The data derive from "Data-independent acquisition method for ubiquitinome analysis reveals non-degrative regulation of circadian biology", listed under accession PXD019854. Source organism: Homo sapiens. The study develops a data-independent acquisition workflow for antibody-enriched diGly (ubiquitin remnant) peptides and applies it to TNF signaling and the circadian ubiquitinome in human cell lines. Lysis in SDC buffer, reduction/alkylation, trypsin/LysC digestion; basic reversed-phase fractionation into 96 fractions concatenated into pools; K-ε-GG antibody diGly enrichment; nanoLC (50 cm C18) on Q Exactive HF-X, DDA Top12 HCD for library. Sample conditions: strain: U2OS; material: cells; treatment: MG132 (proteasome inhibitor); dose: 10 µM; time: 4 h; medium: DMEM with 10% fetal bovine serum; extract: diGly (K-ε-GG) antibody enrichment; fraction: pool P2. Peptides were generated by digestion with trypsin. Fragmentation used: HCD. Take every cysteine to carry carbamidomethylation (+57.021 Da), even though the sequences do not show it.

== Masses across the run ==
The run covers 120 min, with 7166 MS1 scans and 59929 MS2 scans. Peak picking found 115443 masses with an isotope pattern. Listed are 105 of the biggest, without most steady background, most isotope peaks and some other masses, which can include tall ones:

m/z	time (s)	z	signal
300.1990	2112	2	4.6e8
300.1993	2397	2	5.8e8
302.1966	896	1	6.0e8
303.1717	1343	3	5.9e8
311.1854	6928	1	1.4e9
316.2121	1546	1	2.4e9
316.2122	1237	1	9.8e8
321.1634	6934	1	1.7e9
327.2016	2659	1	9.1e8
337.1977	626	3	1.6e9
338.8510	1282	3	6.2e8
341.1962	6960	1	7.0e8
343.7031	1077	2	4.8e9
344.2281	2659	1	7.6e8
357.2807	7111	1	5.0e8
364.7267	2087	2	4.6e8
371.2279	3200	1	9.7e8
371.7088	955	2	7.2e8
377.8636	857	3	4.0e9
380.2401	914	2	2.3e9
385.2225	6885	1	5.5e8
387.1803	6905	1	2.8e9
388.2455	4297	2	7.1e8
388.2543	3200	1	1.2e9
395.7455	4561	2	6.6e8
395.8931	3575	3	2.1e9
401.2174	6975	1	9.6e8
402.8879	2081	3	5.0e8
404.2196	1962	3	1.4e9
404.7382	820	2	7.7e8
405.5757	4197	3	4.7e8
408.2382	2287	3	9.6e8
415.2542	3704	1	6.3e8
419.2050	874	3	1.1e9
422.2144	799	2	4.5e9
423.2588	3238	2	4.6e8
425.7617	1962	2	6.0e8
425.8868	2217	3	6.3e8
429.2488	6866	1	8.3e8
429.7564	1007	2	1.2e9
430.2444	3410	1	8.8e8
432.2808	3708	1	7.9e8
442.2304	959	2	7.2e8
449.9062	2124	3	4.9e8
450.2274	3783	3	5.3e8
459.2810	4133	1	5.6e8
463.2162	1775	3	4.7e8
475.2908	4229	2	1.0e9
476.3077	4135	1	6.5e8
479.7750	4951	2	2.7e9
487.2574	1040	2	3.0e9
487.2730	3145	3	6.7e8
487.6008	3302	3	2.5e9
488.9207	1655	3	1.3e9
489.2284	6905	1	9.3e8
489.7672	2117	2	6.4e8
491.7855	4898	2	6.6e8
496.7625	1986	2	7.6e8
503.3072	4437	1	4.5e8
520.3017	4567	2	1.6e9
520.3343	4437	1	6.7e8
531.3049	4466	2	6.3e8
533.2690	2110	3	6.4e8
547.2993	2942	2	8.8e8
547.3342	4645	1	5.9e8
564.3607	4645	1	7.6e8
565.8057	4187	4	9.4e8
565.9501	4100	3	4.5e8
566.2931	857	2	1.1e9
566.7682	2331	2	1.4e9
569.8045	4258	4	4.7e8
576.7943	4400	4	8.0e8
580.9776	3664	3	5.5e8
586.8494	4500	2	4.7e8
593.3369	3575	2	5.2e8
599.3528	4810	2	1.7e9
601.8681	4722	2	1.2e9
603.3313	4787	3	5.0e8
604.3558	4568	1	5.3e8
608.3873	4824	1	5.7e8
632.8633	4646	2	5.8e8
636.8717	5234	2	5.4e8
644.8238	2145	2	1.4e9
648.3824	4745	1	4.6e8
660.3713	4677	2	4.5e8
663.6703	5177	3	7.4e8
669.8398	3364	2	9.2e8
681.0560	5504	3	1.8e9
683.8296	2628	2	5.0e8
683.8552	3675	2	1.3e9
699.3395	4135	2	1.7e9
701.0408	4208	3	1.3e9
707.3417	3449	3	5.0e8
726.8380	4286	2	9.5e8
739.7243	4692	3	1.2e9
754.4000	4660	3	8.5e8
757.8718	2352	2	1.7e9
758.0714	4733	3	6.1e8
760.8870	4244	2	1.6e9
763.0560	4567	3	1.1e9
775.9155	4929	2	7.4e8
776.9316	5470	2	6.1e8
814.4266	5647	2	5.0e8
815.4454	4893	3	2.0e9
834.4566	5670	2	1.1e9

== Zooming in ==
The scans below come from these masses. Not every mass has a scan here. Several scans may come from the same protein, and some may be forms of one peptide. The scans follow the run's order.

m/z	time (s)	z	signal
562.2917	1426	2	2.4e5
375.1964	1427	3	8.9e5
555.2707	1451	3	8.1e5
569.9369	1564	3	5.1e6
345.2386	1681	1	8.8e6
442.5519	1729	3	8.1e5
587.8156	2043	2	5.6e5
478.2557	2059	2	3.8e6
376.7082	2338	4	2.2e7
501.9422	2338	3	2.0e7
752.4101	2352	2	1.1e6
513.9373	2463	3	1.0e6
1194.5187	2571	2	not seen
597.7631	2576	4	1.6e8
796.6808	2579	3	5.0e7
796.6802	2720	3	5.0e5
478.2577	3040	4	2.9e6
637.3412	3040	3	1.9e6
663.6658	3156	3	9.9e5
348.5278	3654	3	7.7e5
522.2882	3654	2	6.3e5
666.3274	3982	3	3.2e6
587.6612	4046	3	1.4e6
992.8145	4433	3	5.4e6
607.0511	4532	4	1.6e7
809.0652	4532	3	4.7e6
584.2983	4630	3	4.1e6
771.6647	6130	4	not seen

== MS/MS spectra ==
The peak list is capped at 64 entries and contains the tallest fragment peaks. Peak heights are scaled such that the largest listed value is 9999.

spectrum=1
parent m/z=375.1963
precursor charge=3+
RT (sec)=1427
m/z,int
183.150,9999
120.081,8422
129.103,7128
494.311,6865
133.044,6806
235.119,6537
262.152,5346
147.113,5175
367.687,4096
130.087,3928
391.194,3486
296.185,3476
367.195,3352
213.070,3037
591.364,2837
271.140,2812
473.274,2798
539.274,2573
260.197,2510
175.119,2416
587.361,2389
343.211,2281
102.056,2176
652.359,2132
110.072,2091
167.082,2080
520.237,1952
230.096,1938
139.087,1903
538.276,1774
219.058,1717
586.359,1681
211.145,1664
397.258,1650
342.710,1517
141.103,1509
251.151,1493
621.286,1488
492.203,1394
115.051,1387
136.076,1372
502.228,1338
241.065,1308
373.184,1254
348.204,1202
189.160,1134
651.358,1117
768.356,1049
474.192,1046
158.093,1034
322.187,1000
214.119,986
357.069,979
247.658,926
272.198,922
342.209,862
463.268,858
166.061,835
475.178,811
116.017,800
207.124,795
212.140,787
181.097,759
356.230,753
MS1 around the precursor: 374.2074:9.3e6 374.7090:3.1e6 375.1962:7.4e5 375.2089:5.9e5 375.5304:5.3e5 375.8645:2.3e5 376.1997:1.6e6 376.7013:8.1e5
Labelled peaks: 102.06 = immonium E, 120.08 = immonium F, 158.09 = y1-NH3, 175.12 = y1, 262.15 = y2, 356.23 = b2, 367.20 = b5^2+, 373.18 = y3-H2O, 391.19 = y3, 502.23 = y4-H2O, 520.24 = y4, 621.29 = y5, 768.36 = y6
Possible sequences:
1. IK[GG]FTEESR (0.99)

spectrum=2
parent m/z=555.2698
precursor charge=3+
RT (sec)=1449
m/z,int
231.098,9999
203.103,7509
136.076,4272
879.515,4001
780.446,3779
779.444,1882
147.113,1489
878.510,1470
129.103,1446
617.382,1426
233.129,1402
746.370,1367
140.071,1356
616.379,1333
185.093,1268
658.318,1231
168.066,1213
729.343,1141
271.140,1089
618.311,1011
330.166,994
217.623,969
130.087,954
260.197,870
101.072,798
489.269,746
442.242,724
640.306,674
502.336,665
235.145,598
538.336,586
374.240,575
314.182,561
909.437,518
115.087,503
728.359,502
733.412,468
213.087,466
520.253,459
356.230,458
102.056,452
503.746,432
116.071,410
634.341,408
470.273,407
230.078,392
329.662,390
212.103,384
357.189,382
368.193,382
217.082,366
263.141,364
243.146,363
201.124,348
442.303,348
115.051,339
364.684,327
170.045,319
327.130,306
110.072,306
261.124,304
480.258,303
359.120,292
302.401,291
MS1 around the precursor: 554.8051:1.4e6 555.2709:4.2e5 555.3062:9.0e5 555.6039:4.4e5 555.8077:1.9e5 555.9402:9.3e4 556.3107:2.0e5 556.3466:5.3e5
Labelled peaks: 101.07 = immonium Q, 102.06 = immonium E, 129.10 = y1-H2O, 130.09 = y1-NH3, 136.08 = immonium Y, 147.11 = y1, 260.20 = y2, 263.14 = b4-H2O^2+, 314.18 = b2, 329.66 = b5^2+, 356.23 = y3-H2O, 359.12 = internal-EDN, 364.68 = y6-H2O^2+, 374.24 = y3, 442.24 = b3, 489.27 = y4, 503.75 = y8^2+, 618.31 = y5, 640.31 = b5-H2O, 658.32 = b5, 728.36 = y6-H2O, 729.34 = y6-NH3, 746.37 = y6, 909.44 = y7
Possible sequences:
1. AK[GG]QTDPYQEDNLK (0.99)

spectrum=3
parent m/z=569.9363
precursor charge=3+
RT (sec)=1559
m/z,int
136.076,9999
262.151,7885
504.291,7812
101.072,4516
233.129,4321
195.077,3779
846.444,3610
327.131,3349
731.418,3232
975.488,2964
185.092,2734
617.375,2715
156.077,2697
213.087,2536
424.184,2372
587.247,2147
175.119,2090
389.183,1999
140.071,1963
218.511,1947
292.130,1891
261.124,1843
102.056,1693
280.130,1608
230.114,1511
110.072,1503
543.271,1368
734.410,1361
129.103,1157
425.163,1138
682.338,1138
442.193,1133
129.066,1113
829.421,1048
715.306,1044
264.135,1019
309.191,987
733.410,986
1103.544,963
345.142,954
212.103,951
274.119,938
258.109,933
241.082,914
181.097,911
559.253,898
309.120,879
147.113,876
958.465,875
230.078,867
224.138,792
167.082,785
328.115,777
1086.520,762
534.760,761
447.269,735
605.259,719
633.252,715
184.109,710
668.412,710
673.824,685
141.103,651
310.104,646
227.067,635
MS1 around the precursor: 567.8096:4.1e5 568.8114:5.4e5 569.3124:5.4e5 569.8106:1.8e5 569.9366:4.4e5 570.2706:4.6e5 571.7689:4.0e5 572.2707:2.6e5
Labelled peaks: 101.07 = a1, 102.06 = immonium E, 136.08 = immonium Y, 175.12 = y1, 212.10 = b2-H2O, 213.09 = b2-NH3, 230.08 = internal-DN, 230.11 = b2, 233.13 = internal-PY-CO, 258.11 = internal-QE, 261.12 = internal-PY, 262.15 = y2, 264.14 = internal-YQ-CO, 292.13 = internal-YQ, 309.19 = y4^2+, 327.13 = b3-H2O, 328.12 = b3-NH3, 345.14 = b3, 389.18 = internal-PYQ, 424.18 = b4-H2O, 442.19 = b4, 504.29 = y3, 543.27 = y8-H2O^2+, 587.25 = b5-H2O, 605.26 = b5, 617.38 = y4, 633.25 = internal-PYQED, 673.82 = y10-NH3^2+, 682.34 = y10^2+, 715.31 = b6-H2O, 731.42 = y5, 829.42 = y6-NH3, 846.44 = y6, 958.47 = y7-NH3, 975.49 = y7, 1086.52 = y8-NH3, 1103.54 = y8
Possible sequences:
1. QTDPYQEDNLK[GG]SR (0.99)

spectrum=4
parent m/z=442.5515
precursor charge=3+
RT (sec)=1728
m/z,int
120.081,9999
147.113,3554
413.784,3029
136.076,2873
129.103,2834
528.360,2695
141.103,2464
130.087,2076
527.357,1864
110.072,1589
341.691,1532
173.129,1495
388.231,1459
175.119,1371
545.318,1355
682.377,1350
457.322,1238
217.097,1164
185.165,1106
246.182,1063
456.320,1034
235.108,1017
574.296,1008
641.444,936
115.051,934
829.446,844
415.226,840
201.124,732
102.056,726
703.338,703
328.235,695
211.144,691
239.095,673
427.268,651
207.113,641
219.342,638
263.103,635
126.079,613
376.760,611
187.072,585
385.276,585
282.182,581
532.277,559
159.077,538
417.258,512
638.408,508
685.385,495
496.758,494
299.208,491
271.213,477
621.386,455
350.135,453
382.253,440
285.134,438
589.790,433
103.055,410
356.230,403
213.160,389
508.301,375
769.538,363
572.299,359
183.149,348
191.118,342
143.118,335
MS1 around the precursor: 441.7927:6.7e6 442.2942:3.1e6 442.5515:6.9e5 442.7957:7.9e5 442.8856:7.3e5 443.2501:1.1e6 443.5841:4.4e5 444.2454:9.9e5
Labelled peaks: 110.07 = immonium H, 120.08 = immonium F, 136.08 = immonium Y, 175.12 = y1, 235.11 = a2, 263.10 = b2, 341.69 = y4^2+, 350.14 = internal-DAY, 415.23 = y5^2+, 417.26 = y2, 496.76 = y6^2+, 532.28 = y7^2+, 545.32 = y3, 589.79 = y8^2+, 682.38 = y4, 829.45 = y5
Possible sequences:
1. FDAYFHQK[GG]R (0.99)

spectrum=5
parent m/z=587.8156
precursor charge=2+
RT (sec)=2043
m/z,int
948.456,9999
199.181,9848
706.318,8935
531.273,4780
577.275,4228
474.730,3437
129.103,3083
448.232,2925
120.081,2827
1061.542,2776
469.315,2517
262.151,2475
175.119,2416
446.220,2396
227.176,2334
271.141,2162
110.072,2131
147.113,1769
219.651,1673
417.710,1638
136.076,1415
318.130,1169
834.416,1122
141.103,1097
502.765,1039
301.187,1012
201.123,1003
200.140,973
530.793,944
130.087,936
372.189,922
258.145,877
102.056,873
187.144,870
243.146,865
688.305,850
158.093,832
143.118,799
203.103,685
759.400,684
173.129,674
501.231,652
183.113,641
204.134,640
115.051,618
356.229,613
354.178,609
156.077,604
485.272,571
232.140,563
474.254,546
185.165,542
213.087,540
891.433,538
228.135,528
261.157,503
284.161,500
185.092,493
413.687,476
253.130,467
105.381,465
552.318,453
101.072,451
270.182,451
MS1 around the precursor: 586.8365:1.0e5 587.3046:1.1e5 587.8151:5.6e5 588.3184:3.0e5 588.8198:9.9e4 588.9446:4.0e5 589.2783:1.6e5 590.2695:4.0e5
Labelled peaks: 102.06 = immonium E, 158.09 = y1-NH3, 175.12 = y1, 199.18 = a2, 227.18 = b2, 262.15 = y2, 354.18 = internal-K[GG]E-H2O, 356.23 = internal-LK[GG], 372.19 = internal-K[GG]E, 448.23 = y3, 469.32 = b3, 474.73 = y6^2+, 485.27 = internal-LK[GG]E, 501.23 = internal-K[GG]EE, 531.27 = y7^2+, 577.28 = y4, 688.31 = y5-H2O, 706.32 = y5, 948.46 = y6, 1061.54 = y7
Possible sequences:
1. ILK[GG]EEWSR (0.99)

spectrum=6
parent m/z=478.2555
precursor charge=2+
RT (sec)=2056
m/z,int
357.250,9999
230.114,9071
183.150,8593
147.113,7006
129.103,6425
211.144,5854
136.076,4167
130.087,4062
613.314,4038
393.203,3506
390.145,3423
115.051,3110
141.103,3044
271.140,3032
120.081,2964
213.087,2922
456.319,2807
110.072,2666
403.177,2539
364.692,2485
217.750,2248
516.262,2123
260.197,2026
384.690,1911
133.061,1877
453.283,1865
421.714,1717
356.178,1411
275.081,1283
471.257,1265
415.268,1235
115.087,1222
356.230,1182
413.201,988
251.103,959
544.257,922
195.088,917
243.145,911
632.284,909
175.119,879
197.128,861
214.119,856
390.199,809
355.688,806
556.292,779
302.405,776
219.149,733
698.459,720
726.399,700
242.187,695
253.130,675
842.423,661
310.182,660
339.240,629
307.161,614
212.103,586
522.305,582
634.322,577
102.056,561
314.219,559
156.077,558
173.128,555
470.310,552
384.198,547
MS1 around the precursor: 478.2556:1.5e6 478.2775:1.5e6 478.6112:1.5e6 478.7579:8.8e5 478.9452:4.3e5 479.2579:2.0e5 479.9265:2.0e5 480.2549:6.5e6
Labelled peaks: 115.05 = y1-H2O, 133.06 = y1, 183.15 = a2, 211.14 = b2, 212.10 = y2-H2O, 213.09 = y2-NH3, 230.11 = y2, 390.15 = y3, 413.20 = y6-NH3^2+, 421.71 = y6^2+, 453.28 = internal-PLK[GG], 516.26 = internal-LK[GG]C, 613.31 = internal-PLK[GG]C, 632.28 = y4, 726.40 = b5, 842.42 = y6
Possible sequences:
1. IPLK[GG]CPN (0.99)

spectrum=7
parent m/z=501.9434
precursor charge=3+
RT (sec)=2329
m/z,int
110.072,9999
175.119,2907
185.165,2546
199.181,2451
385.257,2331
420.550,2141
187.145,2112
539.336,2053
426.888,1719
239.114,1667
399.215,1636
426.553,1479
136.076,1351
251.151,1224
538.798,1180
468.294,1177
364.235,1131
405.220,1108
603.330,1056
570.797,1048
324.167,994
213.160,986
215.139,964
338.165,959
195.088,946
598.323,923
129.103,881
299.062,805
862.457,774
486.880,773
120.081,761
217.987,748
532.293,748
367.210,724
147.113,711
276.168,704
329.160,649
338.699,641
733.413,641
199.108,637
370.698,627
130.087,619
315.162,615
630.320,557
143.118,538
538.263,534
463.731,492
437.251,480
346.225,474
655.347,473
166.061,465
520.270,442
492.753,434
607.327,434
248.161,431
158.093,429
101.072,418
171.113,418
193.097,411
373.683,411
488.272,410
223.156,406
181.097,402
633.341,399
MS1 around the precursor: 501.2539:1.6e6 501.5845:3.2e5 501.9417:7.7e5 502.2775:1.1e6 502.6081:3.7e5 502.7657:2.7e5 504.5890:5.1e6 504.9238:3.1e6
Labelled peaks: 110.07 = immonium H, 158.09 = y1-NH3, 175.12 = y1, 199.18 = a2, 338.70 = y6-CH4SO^2+, 346.23 = b3-H2O, 364.24 = b3, 370.70 = y6^2+, 385.26 = y3, 426.55 = y11^3+, 426.89 = y11^3+ M+1, 463.73 = y8^2+, 468.29 = y4-CH4SO, 488.27 = y9-CH4SO^2+, 520.27 = y9^2+, 532.29 = y4, 538.80 = y10-CH4SO^2+, 570.80 = y10^2+, 603.33 = y5, 630.32 = y11-H2O^2+, 733.41 = y7-CH4SO, 862.46 = y8-CH4SO
Possible sequences:
1. LLHTLEGHAM[Oxidation]PIR (0.99)

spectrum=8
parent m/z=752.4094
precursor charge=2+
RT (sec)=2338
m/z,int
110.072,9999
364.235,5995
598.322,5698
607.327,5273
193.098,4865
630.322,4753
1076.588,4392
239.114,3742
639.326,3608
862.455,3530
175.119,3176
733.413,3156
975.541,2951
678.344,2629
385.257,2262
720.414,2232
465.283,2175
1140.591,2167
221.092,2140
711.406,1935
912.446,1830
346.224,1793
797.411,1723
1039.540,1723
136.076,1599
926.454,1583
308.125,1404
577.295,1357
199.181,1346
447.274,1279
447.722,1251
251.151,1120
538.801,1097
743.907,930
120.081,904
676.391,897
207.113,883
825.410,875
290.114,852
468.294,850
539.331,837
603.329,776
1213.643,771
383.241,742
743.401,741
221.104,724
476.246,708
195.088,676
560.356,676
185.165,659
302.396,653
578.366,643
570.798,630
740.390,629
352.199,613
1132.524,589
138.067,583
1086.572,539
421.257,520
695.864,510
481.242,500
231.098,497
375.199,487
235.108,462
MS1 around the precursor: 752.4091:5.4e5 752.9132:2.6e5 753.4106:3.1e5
The same neutral mass as scan 7, in a different charge state and at about the same time. The peaks in common include scan 7's b3, y1, y3, y5 and y10^2+.
Labelled peaks: 110.07 = immonium H, 175.12 = y1, 195.09 = internal-GH, 199.18 = a2, 221.10 = internal-HT-H2O, 239.11 = internal-HT, 251.15 = internal-LH, 346.22 = b3-H2O, 352.20 = internal-LHT, 364.24 = b3, 385.26 = y3, 447.27 = b4-H2O, 465.28 = b4, 468.29 = y4-CH4SO, 481.24 = internal-HTLE, 538.80 = y10-CH4SO^2+, 539.33 = y5-CH4SO, 560.36 = b5-H2O, 570.80 = y10^2+, 578.37 = b5, 603.33 = y5, 607.33 = y11-CH4SO^2+, 630.32 = y11-H2O^2+, 639.33 = y11^2+, 676.39 = y6-CH4SO, 695.86 = y12^2+, 720.41 = parent-CH4SO^2+, 733.41 = y7-CH4SO, 740.39 = y6, 743.40 = parent-H2O^2+, 743.91 = parent-H2O^2+ M+1, 797.41 = y7, 862.46 = y8-CH4SO, 926.45 = y8, 975.54 = y9-CH4SO, 1039.54 = y9, 1076.59 = y10-CH4SO, 1140.59 = y10, 1213.64 = y11-CH4SO
Possible sequences:
1. LLHTLEGHAM[Oxidation]PIR (0.99)

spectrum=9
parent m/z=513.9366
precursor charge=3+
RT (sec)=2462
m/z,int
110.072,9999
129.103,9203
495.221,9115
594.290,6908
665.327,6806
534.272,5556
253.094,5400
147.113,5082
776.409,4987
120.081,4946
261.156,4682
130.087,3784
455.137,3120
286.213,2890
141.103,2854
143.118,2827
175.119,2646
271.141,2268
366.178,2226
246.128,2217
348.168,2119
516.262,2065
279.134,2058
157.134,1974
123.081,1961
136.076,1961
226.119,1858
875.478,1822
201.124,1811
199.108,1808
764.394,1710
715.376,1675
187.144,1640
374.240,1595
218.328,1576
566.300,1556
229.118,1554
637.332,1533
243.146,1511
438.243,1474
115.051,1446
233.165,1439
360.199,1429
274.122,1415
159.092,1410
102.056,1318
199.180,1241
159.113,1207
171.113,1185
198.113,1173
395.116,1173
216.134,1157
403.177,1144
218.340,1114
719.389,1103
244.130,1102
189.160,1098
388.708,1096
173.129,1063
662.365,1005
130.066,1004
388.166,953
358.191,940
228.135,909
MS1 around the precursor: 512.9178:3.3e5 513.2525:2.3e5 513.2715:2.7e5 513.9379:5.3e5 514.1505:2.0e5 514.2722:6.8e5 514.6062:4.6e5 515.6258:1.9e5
Labelled peaks: 102.06 = immonium E, 110.07 = immonium H, 129.10 = y1-H2O, 130.09 = y1-NH3, 143.12 = internal-VA-CO, 147.11 = y1, 171.11 = internal-VA, 201.12 = internal-DL-CO, 228.14 = internal-IN, 229.12 = internal-DL, 243.15 = y2-H2O, 244.13 = y2-NH3, 246.13 = internal-CI-CO, 253.09 = b2, 261.16 = y2, 274.12 = internal-CI, 348.17 = b3-H2O, 366.18 = b3, 374.24 = y3, 388.17 = internal-CIN, 388.71 = y5^2+, 403.18 = internal-K[GG]C, 438.24 = y6^2+, 495.22 = b4, 516.26 = y4-H2O, 534.27 = y4, 594.29 = b5, 637.33 = a6, 665.33 = b6, 764.39 = b7, 776.41 = y5, 875.48 = y6
Possible sequences:
1. HDLEVAVK[GG]CINK (0.99)

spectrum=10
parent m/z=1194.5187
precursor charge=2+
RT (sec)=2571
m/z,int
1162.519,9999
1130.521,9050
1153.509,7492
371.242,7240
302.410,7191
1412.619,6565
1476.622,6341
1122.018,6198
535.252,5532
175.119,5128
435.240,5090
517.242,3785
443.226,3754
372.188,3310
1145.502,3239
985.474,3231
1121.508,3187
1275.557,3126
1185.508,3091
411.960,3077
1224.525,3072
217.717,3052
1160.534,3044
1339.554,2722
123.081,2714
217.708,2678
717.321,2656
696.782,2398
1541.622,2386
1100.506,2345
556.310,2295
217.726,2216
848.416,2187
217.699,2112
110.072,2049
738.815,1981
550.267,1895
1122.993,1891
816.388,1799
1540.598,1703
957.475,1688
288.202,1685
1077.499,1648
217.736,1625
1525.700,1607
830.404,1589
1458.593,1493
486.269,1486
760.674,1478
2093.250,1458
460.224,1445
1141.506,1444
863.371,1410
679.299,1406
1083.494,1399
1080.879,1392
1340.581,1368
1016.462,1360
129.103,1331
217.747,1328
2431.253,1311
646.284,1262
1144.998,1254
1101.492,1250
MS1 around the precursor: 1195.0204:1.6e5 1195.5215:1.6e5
Labelled peaks: 110.07 = immonium H, 175.12 = y1, 288.20 = y2, 371.24 = y3-CH4SO, 435.24 = y3, 443.23 = internal-K[GG]EA, 486.27 = y4-CH4SO, 517.24 = b3-H2O, 535.25 = b3, 550.27 = y4, 556.31 = internal-K[GG]EAI, 646.28 = b4-H2O, 717.32 = b5-H2O, 816.39 = y7-CH4SO, 830.40 = b6-H2O, 848.42 = b6, 863.37 = y7-NH3, 957.48 = a7, 985.47 = b7, 1077.50 = y9-CH4SO, 1100.51 = b8, 1141.51 = y9, 1162.52 = parent-CH4SO^2+, 1185.51 = parent-H2O^2+, 1339.55 = y11-CH4SO, 1476.62 = y12-CH4SO, 1540.60 = y12
Possible sequences:
1. EYK[GG]EAIHDM[Oxidation]NFSNEDM[Oxidation]IR (0.99)

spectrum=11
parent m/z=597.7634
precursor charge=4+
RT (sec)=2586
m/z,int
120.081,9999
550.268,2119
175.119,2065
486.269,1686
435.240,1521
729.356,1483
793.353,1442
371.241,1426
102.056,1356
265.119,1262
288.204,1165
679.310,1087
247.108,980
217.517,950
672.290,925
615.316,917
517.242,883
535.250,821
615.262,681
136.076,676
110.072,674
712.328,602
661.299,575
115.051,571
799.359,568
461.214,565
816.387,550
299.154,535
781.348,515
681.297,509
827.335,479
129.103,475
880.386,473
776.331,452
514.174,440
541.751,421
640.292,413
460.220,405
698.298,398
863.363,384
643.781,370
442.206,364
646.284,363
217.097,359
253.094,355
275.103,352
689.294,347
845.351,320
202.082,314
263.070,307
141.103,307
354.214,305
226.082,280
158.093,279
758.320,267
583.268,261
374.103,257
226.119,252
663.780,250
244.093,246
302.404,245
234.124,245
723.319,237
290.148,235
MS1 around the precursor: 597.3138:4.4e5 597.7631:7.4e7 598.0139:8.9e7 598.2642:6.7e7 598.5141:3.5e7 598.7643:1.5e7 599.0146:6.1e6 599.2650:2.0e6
Same neutral mass as scan 10, in a different charge state and at about the same time. The peaks in common include that scan's b3, y1, y2, y3 and y4.
Labelled peaks: 102.06 = a1, 110.07 = immonium H, 120.08 = immonium F, 136.08 = immonium Y, 158.09 = y1-NH3, 175.12 = y1, 202.08 = internal-SN, 226.08 = internal-NE-H2O, 244.09 = internal-NE, 253.09 = internal-HD, 263.07 = internal-DM[Oxidation], 265.12 = a2, 275.10 = b2-H2O, 288.20 = y2, 371.24 = y3-CH4SO, 435.24 = y3, 486.27 = y4-CH4SO, 514.17 = internal-HDM[Oxidation]N, 517.24 = b3-H2O, 535.25 = b3, 541.75 = b8-H2O^2+, 550.27 = y4, 615.26 = b9-H2O^2+, 646.28 = b4-H2O, 661.30 = y5-H2O, 672.29 = b10-H2O^2+, 679.31 = y5, 681.30 = b10^2+, 729.36 = y6-CH4SO, 776.33 = y6-NH3, 793.35 = y6, 816.39 = y7-CH4SO, 863.36 = y7-NH3, 880.39 = y7
Possible sequences:
1. EYK[GG]EAIHDM[Oxidation]NFSNEDM[Oxidation]IR (0.99)

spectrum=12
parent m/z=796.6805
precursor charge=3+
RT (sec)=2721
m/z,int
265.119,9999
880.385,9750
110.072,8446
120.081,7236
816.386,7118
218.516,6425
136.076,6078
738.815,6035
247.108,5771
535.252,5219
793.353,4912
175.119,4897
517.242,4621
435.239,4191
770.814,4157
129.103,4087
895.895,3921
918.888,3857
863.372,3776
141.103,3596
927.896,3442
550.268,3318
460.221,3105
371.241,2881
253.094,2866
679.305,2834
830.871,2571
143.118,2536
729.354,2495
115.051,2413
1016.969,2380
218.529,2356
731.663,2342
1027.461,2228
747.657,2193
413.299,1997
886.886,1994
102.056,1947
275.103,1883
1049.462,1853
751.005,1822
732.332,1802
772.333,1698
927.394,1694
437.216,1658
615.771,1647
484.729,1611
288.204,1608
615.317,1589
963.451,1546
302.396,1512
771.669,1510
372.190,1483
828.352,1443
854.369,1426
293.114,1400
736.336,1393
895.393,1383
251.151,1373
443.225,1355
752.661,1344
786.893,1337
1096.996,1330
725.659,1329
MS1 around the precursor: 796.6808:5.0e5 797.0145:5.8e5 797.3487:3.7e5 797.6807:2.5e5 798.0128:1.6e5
Same neutral mass as scan 10, in a different charge state, but 3 min later. Shared peaks include that scan's b3, y1, y2, y3 and y4.
Labelled peaks: 102.06 = a1, 110.07 = immonium H, 120.08 = immonium F, 136.08 = immonium Y, 175.12 = y1, 251.15 = internal-IH, 253.09 = internal-HD, 265.12 = a2, 275.10 = b2-H2O, 288.20 = y2, 293.11 = b2, 371.24 = y3-CH4SO, 372.19 = internal-K[GG]E, 435.24 = y3, 437.22 = internal-AIHD, 443.23 = internal-K[GG]EA, 484.73 = b7-NH3^2+, 517.24 = b3-H2O, 535.25 = b3, 550.27 = y4, 679.31 = y5, 729.35 = y6-CH4SO, 738.82 = y12-CH4SO^2+, 770.81 = y12^2+, 793.35 = y6, 816.39 = y7-CH4SO, 880.39 = y7, 895.39 = y15-CH4SO^2+, 918.89 = y15-NH3^2+, 927.39 = y15^2+, 927.90 = y15^2+ M+1, 963.45 = y8-CH4SO, 1027.46 = y8
Possible sequences:
1. EYK[GG]EAIHDM[Oxidation]NFSNEDM[Oxidation]IR (0.99)

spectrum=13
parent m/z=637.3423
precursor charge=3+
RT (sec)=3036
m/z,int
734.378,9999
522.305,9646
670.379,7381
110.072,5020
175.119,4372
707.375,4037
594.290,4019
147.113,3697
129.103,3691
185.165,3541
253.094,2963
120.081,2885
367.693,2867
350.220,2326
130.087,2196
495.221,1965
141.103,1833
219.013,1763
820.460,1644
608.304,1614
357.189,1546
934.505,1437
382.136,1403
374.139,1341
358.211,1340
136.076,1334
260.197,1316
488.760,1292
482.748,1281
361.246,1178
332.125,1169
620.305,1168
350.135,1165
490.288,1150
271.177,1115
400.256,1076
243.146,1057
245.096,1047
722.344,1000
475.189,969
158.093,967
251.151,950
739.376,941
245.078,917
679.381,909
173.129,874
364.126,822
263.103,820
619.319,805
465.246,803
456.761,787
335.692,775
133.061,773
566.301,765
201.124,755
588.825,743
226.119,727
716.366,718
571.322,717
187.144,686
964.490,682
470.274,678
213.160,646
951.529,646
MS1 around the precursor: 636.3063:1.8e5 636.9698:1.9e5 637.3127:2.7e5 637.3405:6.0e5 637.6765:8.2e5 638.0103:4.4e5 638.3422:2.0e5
Labelled peaks: 110.07 = immonium H, 129.10 = y1-H2O, 130.09 = y1-NH3, 147.11 = y1, 185.17 = a2, 213.16 = b2, 245.08 = internal-DE, 245.10 = internal-PM[Oxidation], 251.15 = internal-LH, 253.09 = internal-HD, 260.20 = y2, 335.69 = y6-CH4SO^2+, 350.22 = b3, 357.19 = internal-NK[GG], 361.25 = y3, 364.13 = internal-HDE-H2O, 367.69 = y6^2+, 374.14 = internal-PM[Oxidation]E, 382.14 = internal-HDE, 456.76 = y7-CH4SO^2+, 465.25 = b4, 470.27 = internal-LNK[GG], 475.19 = internal-PM[Oxidation]ET, 488.76 = y7^2+, 490.29 = y4, 495.22 = internal-LHDE, 588.83 = b9^2+, 594.29 = b5, 619.32 = y5-H2O, 670.38 = y6-CH4SO, 679.38 = a6, 707.38 = b6, 716.37 = y6-H2O, 734.38 = y6, 820.46 = b7, 934.51 = b8
Possible sequences:
1. VLHDEILNK[GG]PM[Oxidation]ETLK (0.99)

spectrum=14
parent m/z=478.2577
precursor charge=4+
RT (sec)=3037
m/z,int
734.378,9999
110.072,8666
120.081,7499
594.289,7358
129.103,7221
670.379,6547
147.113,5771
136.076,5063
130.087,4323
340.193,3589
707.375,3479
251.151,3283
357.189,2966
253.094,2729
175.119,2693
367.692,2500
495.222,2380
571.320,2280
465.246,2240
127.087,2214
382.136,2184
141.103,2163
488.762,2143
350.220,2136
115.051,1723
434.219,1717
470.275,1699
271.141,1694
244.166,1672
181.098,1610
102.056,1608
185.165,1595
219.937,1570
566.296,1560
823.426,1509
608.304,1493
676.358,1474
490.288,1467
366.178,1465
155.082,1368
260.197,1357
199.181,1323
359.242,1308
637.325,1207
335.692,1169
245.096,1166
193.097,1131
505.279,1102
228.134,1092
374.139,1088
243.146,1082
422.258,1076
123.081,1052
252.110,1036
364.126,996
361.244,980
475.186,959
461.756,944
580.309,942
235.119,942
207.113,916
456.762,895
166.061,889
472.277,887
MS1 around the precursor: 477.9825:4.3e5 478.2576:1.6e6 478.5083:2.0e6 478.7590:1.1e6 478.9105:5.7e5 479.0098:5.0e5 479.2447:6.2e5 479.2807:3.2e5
The same neutral mass as scan 13, in a different charge state and at about the same time. Recurring here: scan 13's b6, y1, y2, y3, y4, y6, y6^2+ and y7^2+.
Labelled peaks: 102.06 = immonium E, 110.07 = immonium H, 129.10 = y1-H2O, 130.09 = y1-NH3, 147.11 = y1, 185.17 = a2, 260.20 = y2, 335.69 = y6-CH4SO^2+, 350.22 = b3, 361.24 = y3, 364.13 = internal-HDE-H2O, 366.18 = internal-LHD, 367.69 = y6^2+, 374.14 = internal-PM[Oxidation]E, 382.14 = internal-HDE, 456.76 = y7-CH4SO^2+, 465.25 = b4, 470.28 = internal-LNK[GG], 472.28 = y4-H2O, 475.19 = internal-PM[Oxidation]ET, 488.76 = y7^2+, 490.29 = y4, 495.22 = internal-LHDE, 566.30 = a5, 580.31 = b9-NH3^2+, 594.29 = b5, 637.33 = y5, 670.38 = y6-CH4SO, 707.38 = b6, 734.38 = y6
Possible sequences:
1. VLHDEILNK[GG]PM[Oxidation]ETLK (0.99)

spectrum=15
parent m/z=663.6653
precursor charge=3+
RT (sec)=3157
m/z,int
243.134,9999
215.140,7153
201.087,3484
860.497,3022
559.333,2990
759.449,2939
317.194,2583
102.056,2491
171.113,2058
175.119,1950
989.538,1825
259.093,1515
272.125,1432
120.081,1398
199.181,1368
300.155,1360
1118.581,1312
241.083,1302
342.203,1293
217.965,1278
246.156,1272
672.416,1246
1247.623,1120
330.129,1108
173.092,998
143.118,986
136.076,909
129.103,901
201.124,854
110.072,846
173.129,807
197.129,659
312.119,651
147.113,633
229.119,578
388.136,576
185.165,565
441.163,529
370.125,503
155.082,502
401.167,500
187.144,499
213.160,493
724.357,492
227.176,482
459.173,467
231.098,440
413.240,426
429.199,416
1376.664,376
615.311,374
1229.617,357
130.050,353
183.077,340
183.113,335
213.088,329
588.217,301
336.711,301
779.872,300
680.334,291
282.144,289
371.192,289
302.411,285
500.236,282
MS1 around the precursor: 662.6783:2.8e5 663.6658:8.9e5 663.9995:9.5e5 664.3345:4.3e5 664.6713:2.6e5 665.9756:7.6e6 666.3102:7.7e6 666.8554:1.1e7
Labelled peaks: 102.06 = immonium E, 143.12 = internal-VA-CO, 171.11 = internal-VA, 173.09 = internal-AE-CO, 173.13 = internal-SI-CO, 175.12 = y1, 183.08 = internal-AE-H2O, 183.11 = internal-SI-H2O, 201.09 = internal-AE, 201.12 = internal-SI, 213.09 = internal-ET-H2O, 215.14 = a2, 229.12 = internal-EV, 231.10 = internal-ET, 241.08 = internal-EE-H2O, 243.13 = b2, 246.16 = y2, 259.09 = internal-EE, 272.13 = internal-AEA, 282.14 = internal-EVA-H2O, 300.16 = internal-EVA, 312.12 = internal-EAE-H2O, 317.19 = y3, 330.13 = internal-EAE, 336.71 = y5^2+, 342.20 = b3, 370.13 = internal-EEE-H2O, 371.19 = internal-VAEA, 388.14 = internal-EEE, 401.17 = internal-AEAE, 413.24 = b4, 429.20 = internal-EVAE, 459.17 = internal-EAEE, 559.33 = y4, 615.31 = y10-H2O^2+, 672.42 = y5, 724.36 = y12^2+, 759.45 = y6, 779.87 = y13-H2O^2+, 860.50 = y7, 989.54 = y8, 1118.58 = y9, 1229.62 = y10-H2O, 1247.62 = y10, 1376.66 = y11
Possible sequences:
1. LEVAEAEEEETSIK[GG]AAR (0.99)

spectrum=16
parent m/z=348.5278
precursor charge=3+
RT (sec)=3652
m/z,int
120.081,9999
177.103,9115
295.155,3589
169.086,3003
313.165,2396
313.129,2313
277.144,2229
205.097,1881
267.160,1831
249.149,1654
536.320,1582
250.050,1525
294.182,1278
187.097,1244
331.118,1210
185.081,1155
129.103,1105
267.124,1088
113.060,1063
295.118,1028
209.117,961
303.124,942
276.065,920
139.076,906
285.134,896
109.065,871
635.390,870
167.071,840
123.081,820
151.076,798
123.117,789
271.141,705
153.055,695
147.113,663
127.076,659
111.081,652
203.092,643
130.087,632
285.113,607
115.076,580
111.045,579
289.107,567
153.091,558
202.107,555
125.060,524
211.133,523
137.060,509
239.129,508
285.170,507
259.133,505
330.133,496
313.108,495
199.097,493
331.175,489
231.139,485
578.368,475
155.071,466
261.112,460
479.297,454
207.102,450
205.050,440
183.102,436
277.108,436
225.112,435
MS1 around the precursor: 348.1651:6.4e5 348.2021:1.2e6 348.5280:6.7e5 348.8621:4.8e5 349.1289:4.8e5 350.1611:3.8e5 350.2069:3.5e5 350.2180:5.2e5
Labelled peaks: 120.08 = immonium F, 129.10 = y1-H2O, 130.09 = y1-NH3, 147.11 = y1, 177.10 = a2, 205.10 = b2, 294.18 = y2, 536.32 = y3, 635.39 = y4
Possible sequences:
1. GFGFVK[GG]FK (0.98)

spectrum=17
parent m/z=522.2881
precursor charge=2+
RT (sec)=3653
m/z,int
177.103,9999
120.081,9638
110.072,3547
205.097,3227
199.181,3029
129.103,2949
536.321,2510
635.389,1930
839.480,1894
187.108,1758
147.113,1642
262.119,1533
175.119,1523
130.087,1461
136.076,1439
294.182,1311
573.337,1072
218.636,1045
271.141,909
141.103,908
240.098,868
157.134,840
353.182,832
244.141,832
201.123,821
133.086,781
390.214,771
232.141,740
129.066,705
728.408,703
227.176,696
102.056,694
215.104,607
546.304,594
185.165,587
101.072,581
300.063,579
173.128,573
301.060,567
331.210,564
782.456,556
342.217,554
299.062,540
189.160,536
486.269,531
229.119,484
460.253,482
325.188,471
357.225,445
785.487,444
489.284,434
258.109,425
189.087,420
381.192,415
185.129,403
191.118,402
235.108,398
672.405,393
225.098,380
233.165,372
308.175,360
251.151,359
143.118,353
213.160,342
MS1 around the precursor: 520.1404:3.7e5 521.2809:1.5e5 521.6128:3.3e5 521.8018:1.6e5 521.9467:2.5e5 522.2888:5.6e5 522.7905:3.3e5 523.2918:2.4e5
Same neutral mass as scan 16, in a different charge state and at about the same time. The peaks in common include scan 16's b2, y1, y2, y3 and y4.
Labelled peaks: 120.08 = immonium F, 129.10 = y1-H2O, 130.09 = y1-NH3, 147.11 = y1, 177.10 = a2, 205.10 = b2, 262.12 = b3, 294.18 = y2, 342.22 = internal-VK[GG], 390.21 = internal-K[GG]F, 489.28 = internal-FVK[GG], 536.32 = y3, 546.30 = internal-GFVK[GG], 635.39 = y4, 782.46 = y5, 839.48 = y6
Possible sequences:
1. GFGFVK[GG]FK (0.99)

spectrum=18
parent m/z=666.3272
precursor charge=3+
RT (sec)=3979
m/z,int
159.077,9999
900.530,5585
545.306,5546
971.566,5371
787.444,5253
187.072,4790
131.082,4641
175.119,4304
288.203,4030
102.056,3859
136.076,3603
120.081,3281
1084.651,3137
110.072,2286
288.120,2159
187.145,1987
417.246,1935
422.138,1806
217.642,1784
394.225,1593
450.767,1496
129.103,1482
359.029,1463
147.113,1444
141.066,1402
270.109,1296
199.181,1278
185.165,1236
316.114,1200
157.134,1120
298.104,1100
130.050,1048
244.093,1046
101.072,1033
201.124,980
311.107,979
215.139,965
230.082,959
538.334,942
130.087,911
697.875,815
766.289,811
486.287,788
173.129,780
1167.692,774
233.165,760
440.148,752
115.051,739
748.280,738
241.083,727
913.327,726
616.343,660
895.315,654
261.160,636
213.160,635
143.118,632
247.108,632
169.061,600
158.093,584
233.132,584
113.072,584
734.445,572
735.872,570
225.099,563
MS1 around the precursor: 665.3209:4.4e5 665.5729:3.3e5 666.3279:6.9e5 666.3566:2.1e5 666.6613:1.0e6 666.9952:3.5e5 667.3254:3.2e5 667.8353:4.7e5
Labelled peaks: 101.07 = immonium Q, 102.06 = immonium E, 131.08 = a2, 136.08 = immonium Y, 141.07 = b2-H2O, 158.09 = y1-NH3, 159.08 = b2, 169.06 = internal-GE-H2O, 175.12 = y1, 187.07 = internal-GE, 244.09 = internal-GEG, 270.11 = b3-H2O, 288.12 = b3, 288.20 = y2, 298.10 = internal-EGE-H2O, 311.11 = internal-YM[Oxidation], 316.11 = internal-EGE, 394.23 = y5^2+, 417.25 = y3, 422.14 = internal-EYM[Oxidation]-H2O, 440.15 = internal-EYM[Oxidation], 450.77 = y6^2+, 486.29 = y7^2+, 545.31 = y4, 616.34 = y9^2+, 697.88 = y10^2+, 748.28 = b7-H2O, 766.29 = b7, 787.44 = y5, 895.32 = b8-H2O, 900.53 = y6, 913.33 = b8, 971.57 = y7, 1084.65 = y8, 1167.69 = y9-CH4SO
Possible sequences:
1. TGEGEEYM[Oxidation]LALK[GG]QELR (0.99)

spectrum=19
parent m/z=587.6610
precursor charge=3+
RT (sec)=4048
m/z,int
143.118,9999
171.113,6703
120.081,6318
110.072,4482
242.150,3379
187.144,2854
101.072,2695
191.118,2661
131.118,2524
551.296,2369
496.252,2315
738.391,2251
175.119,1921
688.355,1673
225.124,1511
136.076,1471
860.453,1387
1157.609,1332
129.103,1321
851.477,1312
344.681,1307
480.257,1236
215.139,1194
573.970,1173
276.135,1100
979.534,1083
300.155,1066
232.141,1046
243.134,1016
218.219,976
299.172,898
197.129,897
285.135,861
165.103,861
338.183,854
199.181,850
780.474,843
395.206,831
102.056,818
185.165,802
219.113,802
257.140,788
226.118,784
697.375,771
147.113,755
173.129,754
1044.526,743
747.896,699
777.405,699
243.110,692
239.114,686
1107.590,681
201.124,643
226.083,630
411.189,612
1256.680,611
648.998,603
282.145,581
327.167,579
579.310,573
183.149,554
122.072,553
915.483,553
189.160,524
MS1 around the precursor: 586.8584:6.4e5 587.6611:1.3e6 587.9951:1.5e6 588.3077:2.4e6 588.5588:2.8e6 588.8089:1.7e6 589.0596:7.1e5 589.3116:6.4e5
Labelled peaks: 101.07 = immonium Q, 102.06 = immonium E, 136.08 = immonium Y, 175.12 = y1, 225.12 = b2-NH3, 232.14 = y2, 242.15 = b2, 282.15 = b3-NH3, 299.17 = b3, 300.16 = internal-GLE, 395.21 = y3, 496.25 = y4, 738.39 = y5, 851.48 = y6, 979.53 = y7, 1107.59 = y8
Possible sequences:
1. IQGLELQQIK[GG]TYGR (0.99)
Likely also present: AVAFQNPQTHVIENLHAAAYR (4+, m/z 588.31): 171.11 = b2, 338.18 = y2, 480.26 = y4, 551.30 = y5, 688.36 = y6, 915.48 = y8, 1044.53 = y9, 1157.61 = y10, 1256.68 = y11

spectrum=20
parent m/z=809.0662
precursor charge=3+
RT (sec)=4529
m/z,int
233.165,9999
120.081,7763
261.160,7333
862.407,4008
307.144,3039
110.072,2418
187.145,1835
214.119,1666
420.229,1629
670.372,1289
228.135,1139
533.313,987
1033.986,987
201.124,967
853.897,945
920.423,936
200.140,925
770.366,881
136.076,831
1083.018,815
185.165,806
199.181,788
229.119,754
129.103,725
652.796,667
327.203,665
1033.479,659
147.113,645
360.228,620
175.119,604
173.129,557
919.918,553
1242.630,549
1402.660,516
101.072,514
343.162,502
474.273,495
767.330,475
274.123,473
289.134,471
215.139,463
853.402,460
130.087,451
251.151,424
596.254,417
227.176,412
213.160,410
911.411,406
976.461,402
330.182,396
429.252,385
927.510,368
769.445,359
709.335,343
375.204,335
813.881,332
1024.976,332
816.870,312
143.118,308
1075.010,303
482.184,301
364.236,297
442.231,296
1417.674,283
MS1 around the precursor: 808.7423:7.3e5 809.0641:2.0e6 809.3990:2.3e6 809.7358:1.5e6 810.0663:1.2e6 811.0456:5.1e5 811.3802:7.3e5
Labelled peaks: 110.07 = immonium H, 120.08 = immonium F, 129.10 = y1-H2O, 130.09 = y1-NH3, 147.11 = y1, 173.13 = internal-TV-CO, 185.17 = internal-LV-CO, 199.18 = internal-LI-CO, 200.14 = internal-NL-CO, 201.12 = internal-TV, 213.16 = internal-LV, 214.12 = internal-VN, 227.18 = internal-LI, 228.14 = internal-NL, 229.12 = internal-LD, 233.17 = a2, 251.15 = internal-HL, 261.16 = b2, 274.12 = internal-IC, 289.13 = y2-H2O, 307.14 = y2, 327.20 = internal-LVN, 343.16 = internal-NLD, 360.23 = b3, 364.24 = internal-HLI, 420.23 = y3, 442.23 = internal-VNLD, 474.27 = b4, 482.18 = internal-PSHC, 533.31 = y4, 670.37 = y5, 769.45 = y6, 770.37 = y13^2+, 813.88 = y14^2+, 853.40 = y15-H2O^2+, 853.90 = y15-NH3^2+, 862.41 = y15^2+, 911.41 = y16-NH3^2+, 919.92 = y16^2+, 920.42 = y16^2+ M+1, 927.51 = y8, 976.46 = y17^2+, 1024.98 = y18-NH3^2+, 1033.48 = y18^2+, 1033.99 = y18^2+ M+1, 1083.02 = y19^2+, 1242.63 = y11, 1402.66 = y12
Possible sequences:
1. FLVNLDPSHCSNNGTVHLICK (0.99)

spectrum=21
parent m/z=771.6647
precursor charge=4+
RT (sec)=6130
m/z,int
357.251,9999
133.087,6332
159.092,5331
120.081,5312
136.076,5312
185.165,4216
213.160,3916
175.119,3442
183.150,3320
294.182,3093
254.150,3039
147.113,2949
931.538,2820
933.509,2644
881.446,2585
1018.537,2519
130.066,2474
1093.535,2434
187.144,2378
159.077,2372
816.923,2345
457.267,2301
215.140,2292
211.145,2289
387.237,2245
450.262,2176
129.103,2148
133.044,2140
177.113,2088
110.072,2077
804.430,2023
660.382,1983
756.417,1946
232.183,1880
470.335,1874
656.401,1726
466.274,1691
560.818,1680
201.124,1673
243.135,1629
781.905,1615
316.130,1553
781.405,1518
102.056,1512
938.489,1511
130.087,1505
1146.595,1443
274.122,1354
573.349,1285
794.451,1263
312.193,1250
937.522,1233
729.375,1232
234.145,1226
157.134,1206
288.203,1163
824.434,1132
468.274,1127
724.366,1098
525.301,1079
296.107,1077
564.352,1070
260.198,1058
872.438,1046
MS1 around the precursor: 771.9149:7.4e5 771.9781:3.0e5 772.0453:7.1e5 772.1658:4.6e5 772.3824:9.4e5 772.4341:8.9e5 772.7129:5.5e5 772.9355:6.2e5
Labelled peaks: 102.06 = immonium E, 110.07 = immonium H, 136.08 = immonium Y, 175.12 = y1, 185.17 = a2, 213.16 = b2, 288.20 = y2, 294.18 = internal-PLT-H2O, 312.19 = internal-PLT, 564.35 = y4, 729.38 = y12-NH3^2+, 756.42 = b7, 781.41 = y13^2+, 781.91 = y13^2+ M+1, 794.45 = y6, 816.92 = y14^2+, 872.44 = y15-H2O^2+, 881.45 = y15^2+, 1018.54 = y8, 1146.60 = y9
Possible sequences:
1. VLLDDTVPLTAAIEASQSLQSHTEYIIR (0.90)
Likely also present: WSFGTTLWEICYNGEIPLK (3+, m/z 772.05): 147.11 = y1, 260.20 = y2, 274.12 = b2, 357.25 = y3, 470.34 = y4, 656.40 = y6, 933.51 = y8, 1093.54 = y9

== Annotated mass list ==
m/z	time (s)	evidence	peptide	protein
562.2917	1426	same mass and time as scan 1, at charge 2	IK[GG]FTEESR	CHKA
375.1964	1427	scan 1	IK[GG]FTEESR	CHKA
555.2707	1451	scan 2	AK[GG]QTDPYQEDNLK	AZI2
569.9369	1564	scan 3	QTDPYQEDNLK[GG]SR	AZI2
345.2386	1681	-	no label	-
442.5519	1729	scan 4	FDAYFHQK[GG]R	CHKA
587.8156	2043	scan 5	ILK[GG]EEWSR	TRIM59 (or a close relative)
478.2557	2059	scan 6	IPLK[GG]CPN	TRIM59 (or a close relative)
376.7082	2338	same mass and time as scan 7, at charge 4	LLHTLEGHAM[Oxidation]PIR	SKIC8
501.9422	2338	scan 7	LLHTLEGHAM[Oxidation]PIR	SKIC8
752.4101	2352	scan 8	LLHTLEGHAM[Oxidation]PIR	SKIC8
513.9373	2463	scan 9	HDLEVAVK[GG]CINK	ULK1
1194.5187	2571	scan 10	EYK[GG]EAIHDM[Oxidation]NFSNEDM[Oxidation]IR	TCEAL4
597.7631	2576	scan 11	EYK[GG]EAIHDM[Oxidation]NFSNEDM[Oxidation]IR	TCEAL4
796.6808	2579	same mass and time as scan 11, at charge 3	EYK[GG]EAIHDM[Oxidation]NFSNEDM[Oxidation]IR	TCEAL4
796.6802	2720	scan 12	EYK[GG]EAIHDM[Oxidation]NFSNEDM[Oxidation]IR	TCEAL4
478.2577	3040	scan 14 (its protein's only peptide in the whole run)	VLHDEILNK[GG]PM[Oxidation]ETLK	SLC35A3 (rests on one peptide)
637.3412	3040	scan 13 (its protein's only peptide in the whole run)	VLHDEILNK[GG]PM[Oxidation]ETLK	SLC35A3 (rests on one peptide)
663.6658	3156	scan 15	LEVAEAEEEETSIK[GG]AAR	WDR46
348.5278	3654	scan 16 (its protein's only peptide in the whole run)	GFGFVK[GG]FK	DAZAP1 (rests on one peptide)
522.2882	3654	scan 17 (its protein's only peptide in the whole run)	GFGFVK[GG]FK	DAZAP1 (rests on one peptide)
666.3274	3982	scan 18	TGEGEEYM[Oxidation]LALK[GG]QELR	POLR3G
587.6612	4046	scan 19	IQGLELQQIK[GG]TYGR	PXK
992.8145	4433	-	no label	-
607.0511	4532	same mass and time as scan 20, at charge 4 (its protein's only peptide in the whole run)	FLVNLDPSHCSNNGTVHLICK	MED15 (rests on one peptide)
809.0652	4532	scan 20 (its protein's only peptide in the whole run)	FLVNLDPSHCSNNGTVHLICK	MED15 (rests on one peptide)
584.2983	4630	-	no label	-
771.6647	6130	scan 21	VLLDDTVPLTAAIEASQSLQSHTEYIIR	PXK

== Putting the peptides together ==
- Scans 1 and 4: 2 peptides of Choline kinase alpha (CHKA, P35790). These scans cover residues 263-270 and 445-453 of its 457 residues.
- Scans 2 and 3: 2 peptides of 5-azacytidine-induced protein 2 (AZI2, Q9H6S1). These scans cover residues 193-207 of its 392 residues.
- Scans 5 and 6: 2 peptides of Tripartite motif-containing protein 59 (TRIM59, Q8IWR1). These scans cover residues 52-58 and 284-291 of its 403 residues. Each could also come from a close relative.
- Scans 19 and 21: 2 peptides of PX domain-containing protein kinase-like protein (PXK, Q7Z7A4). These scans cover residues 12-39 and 257-270 of its 578 residues.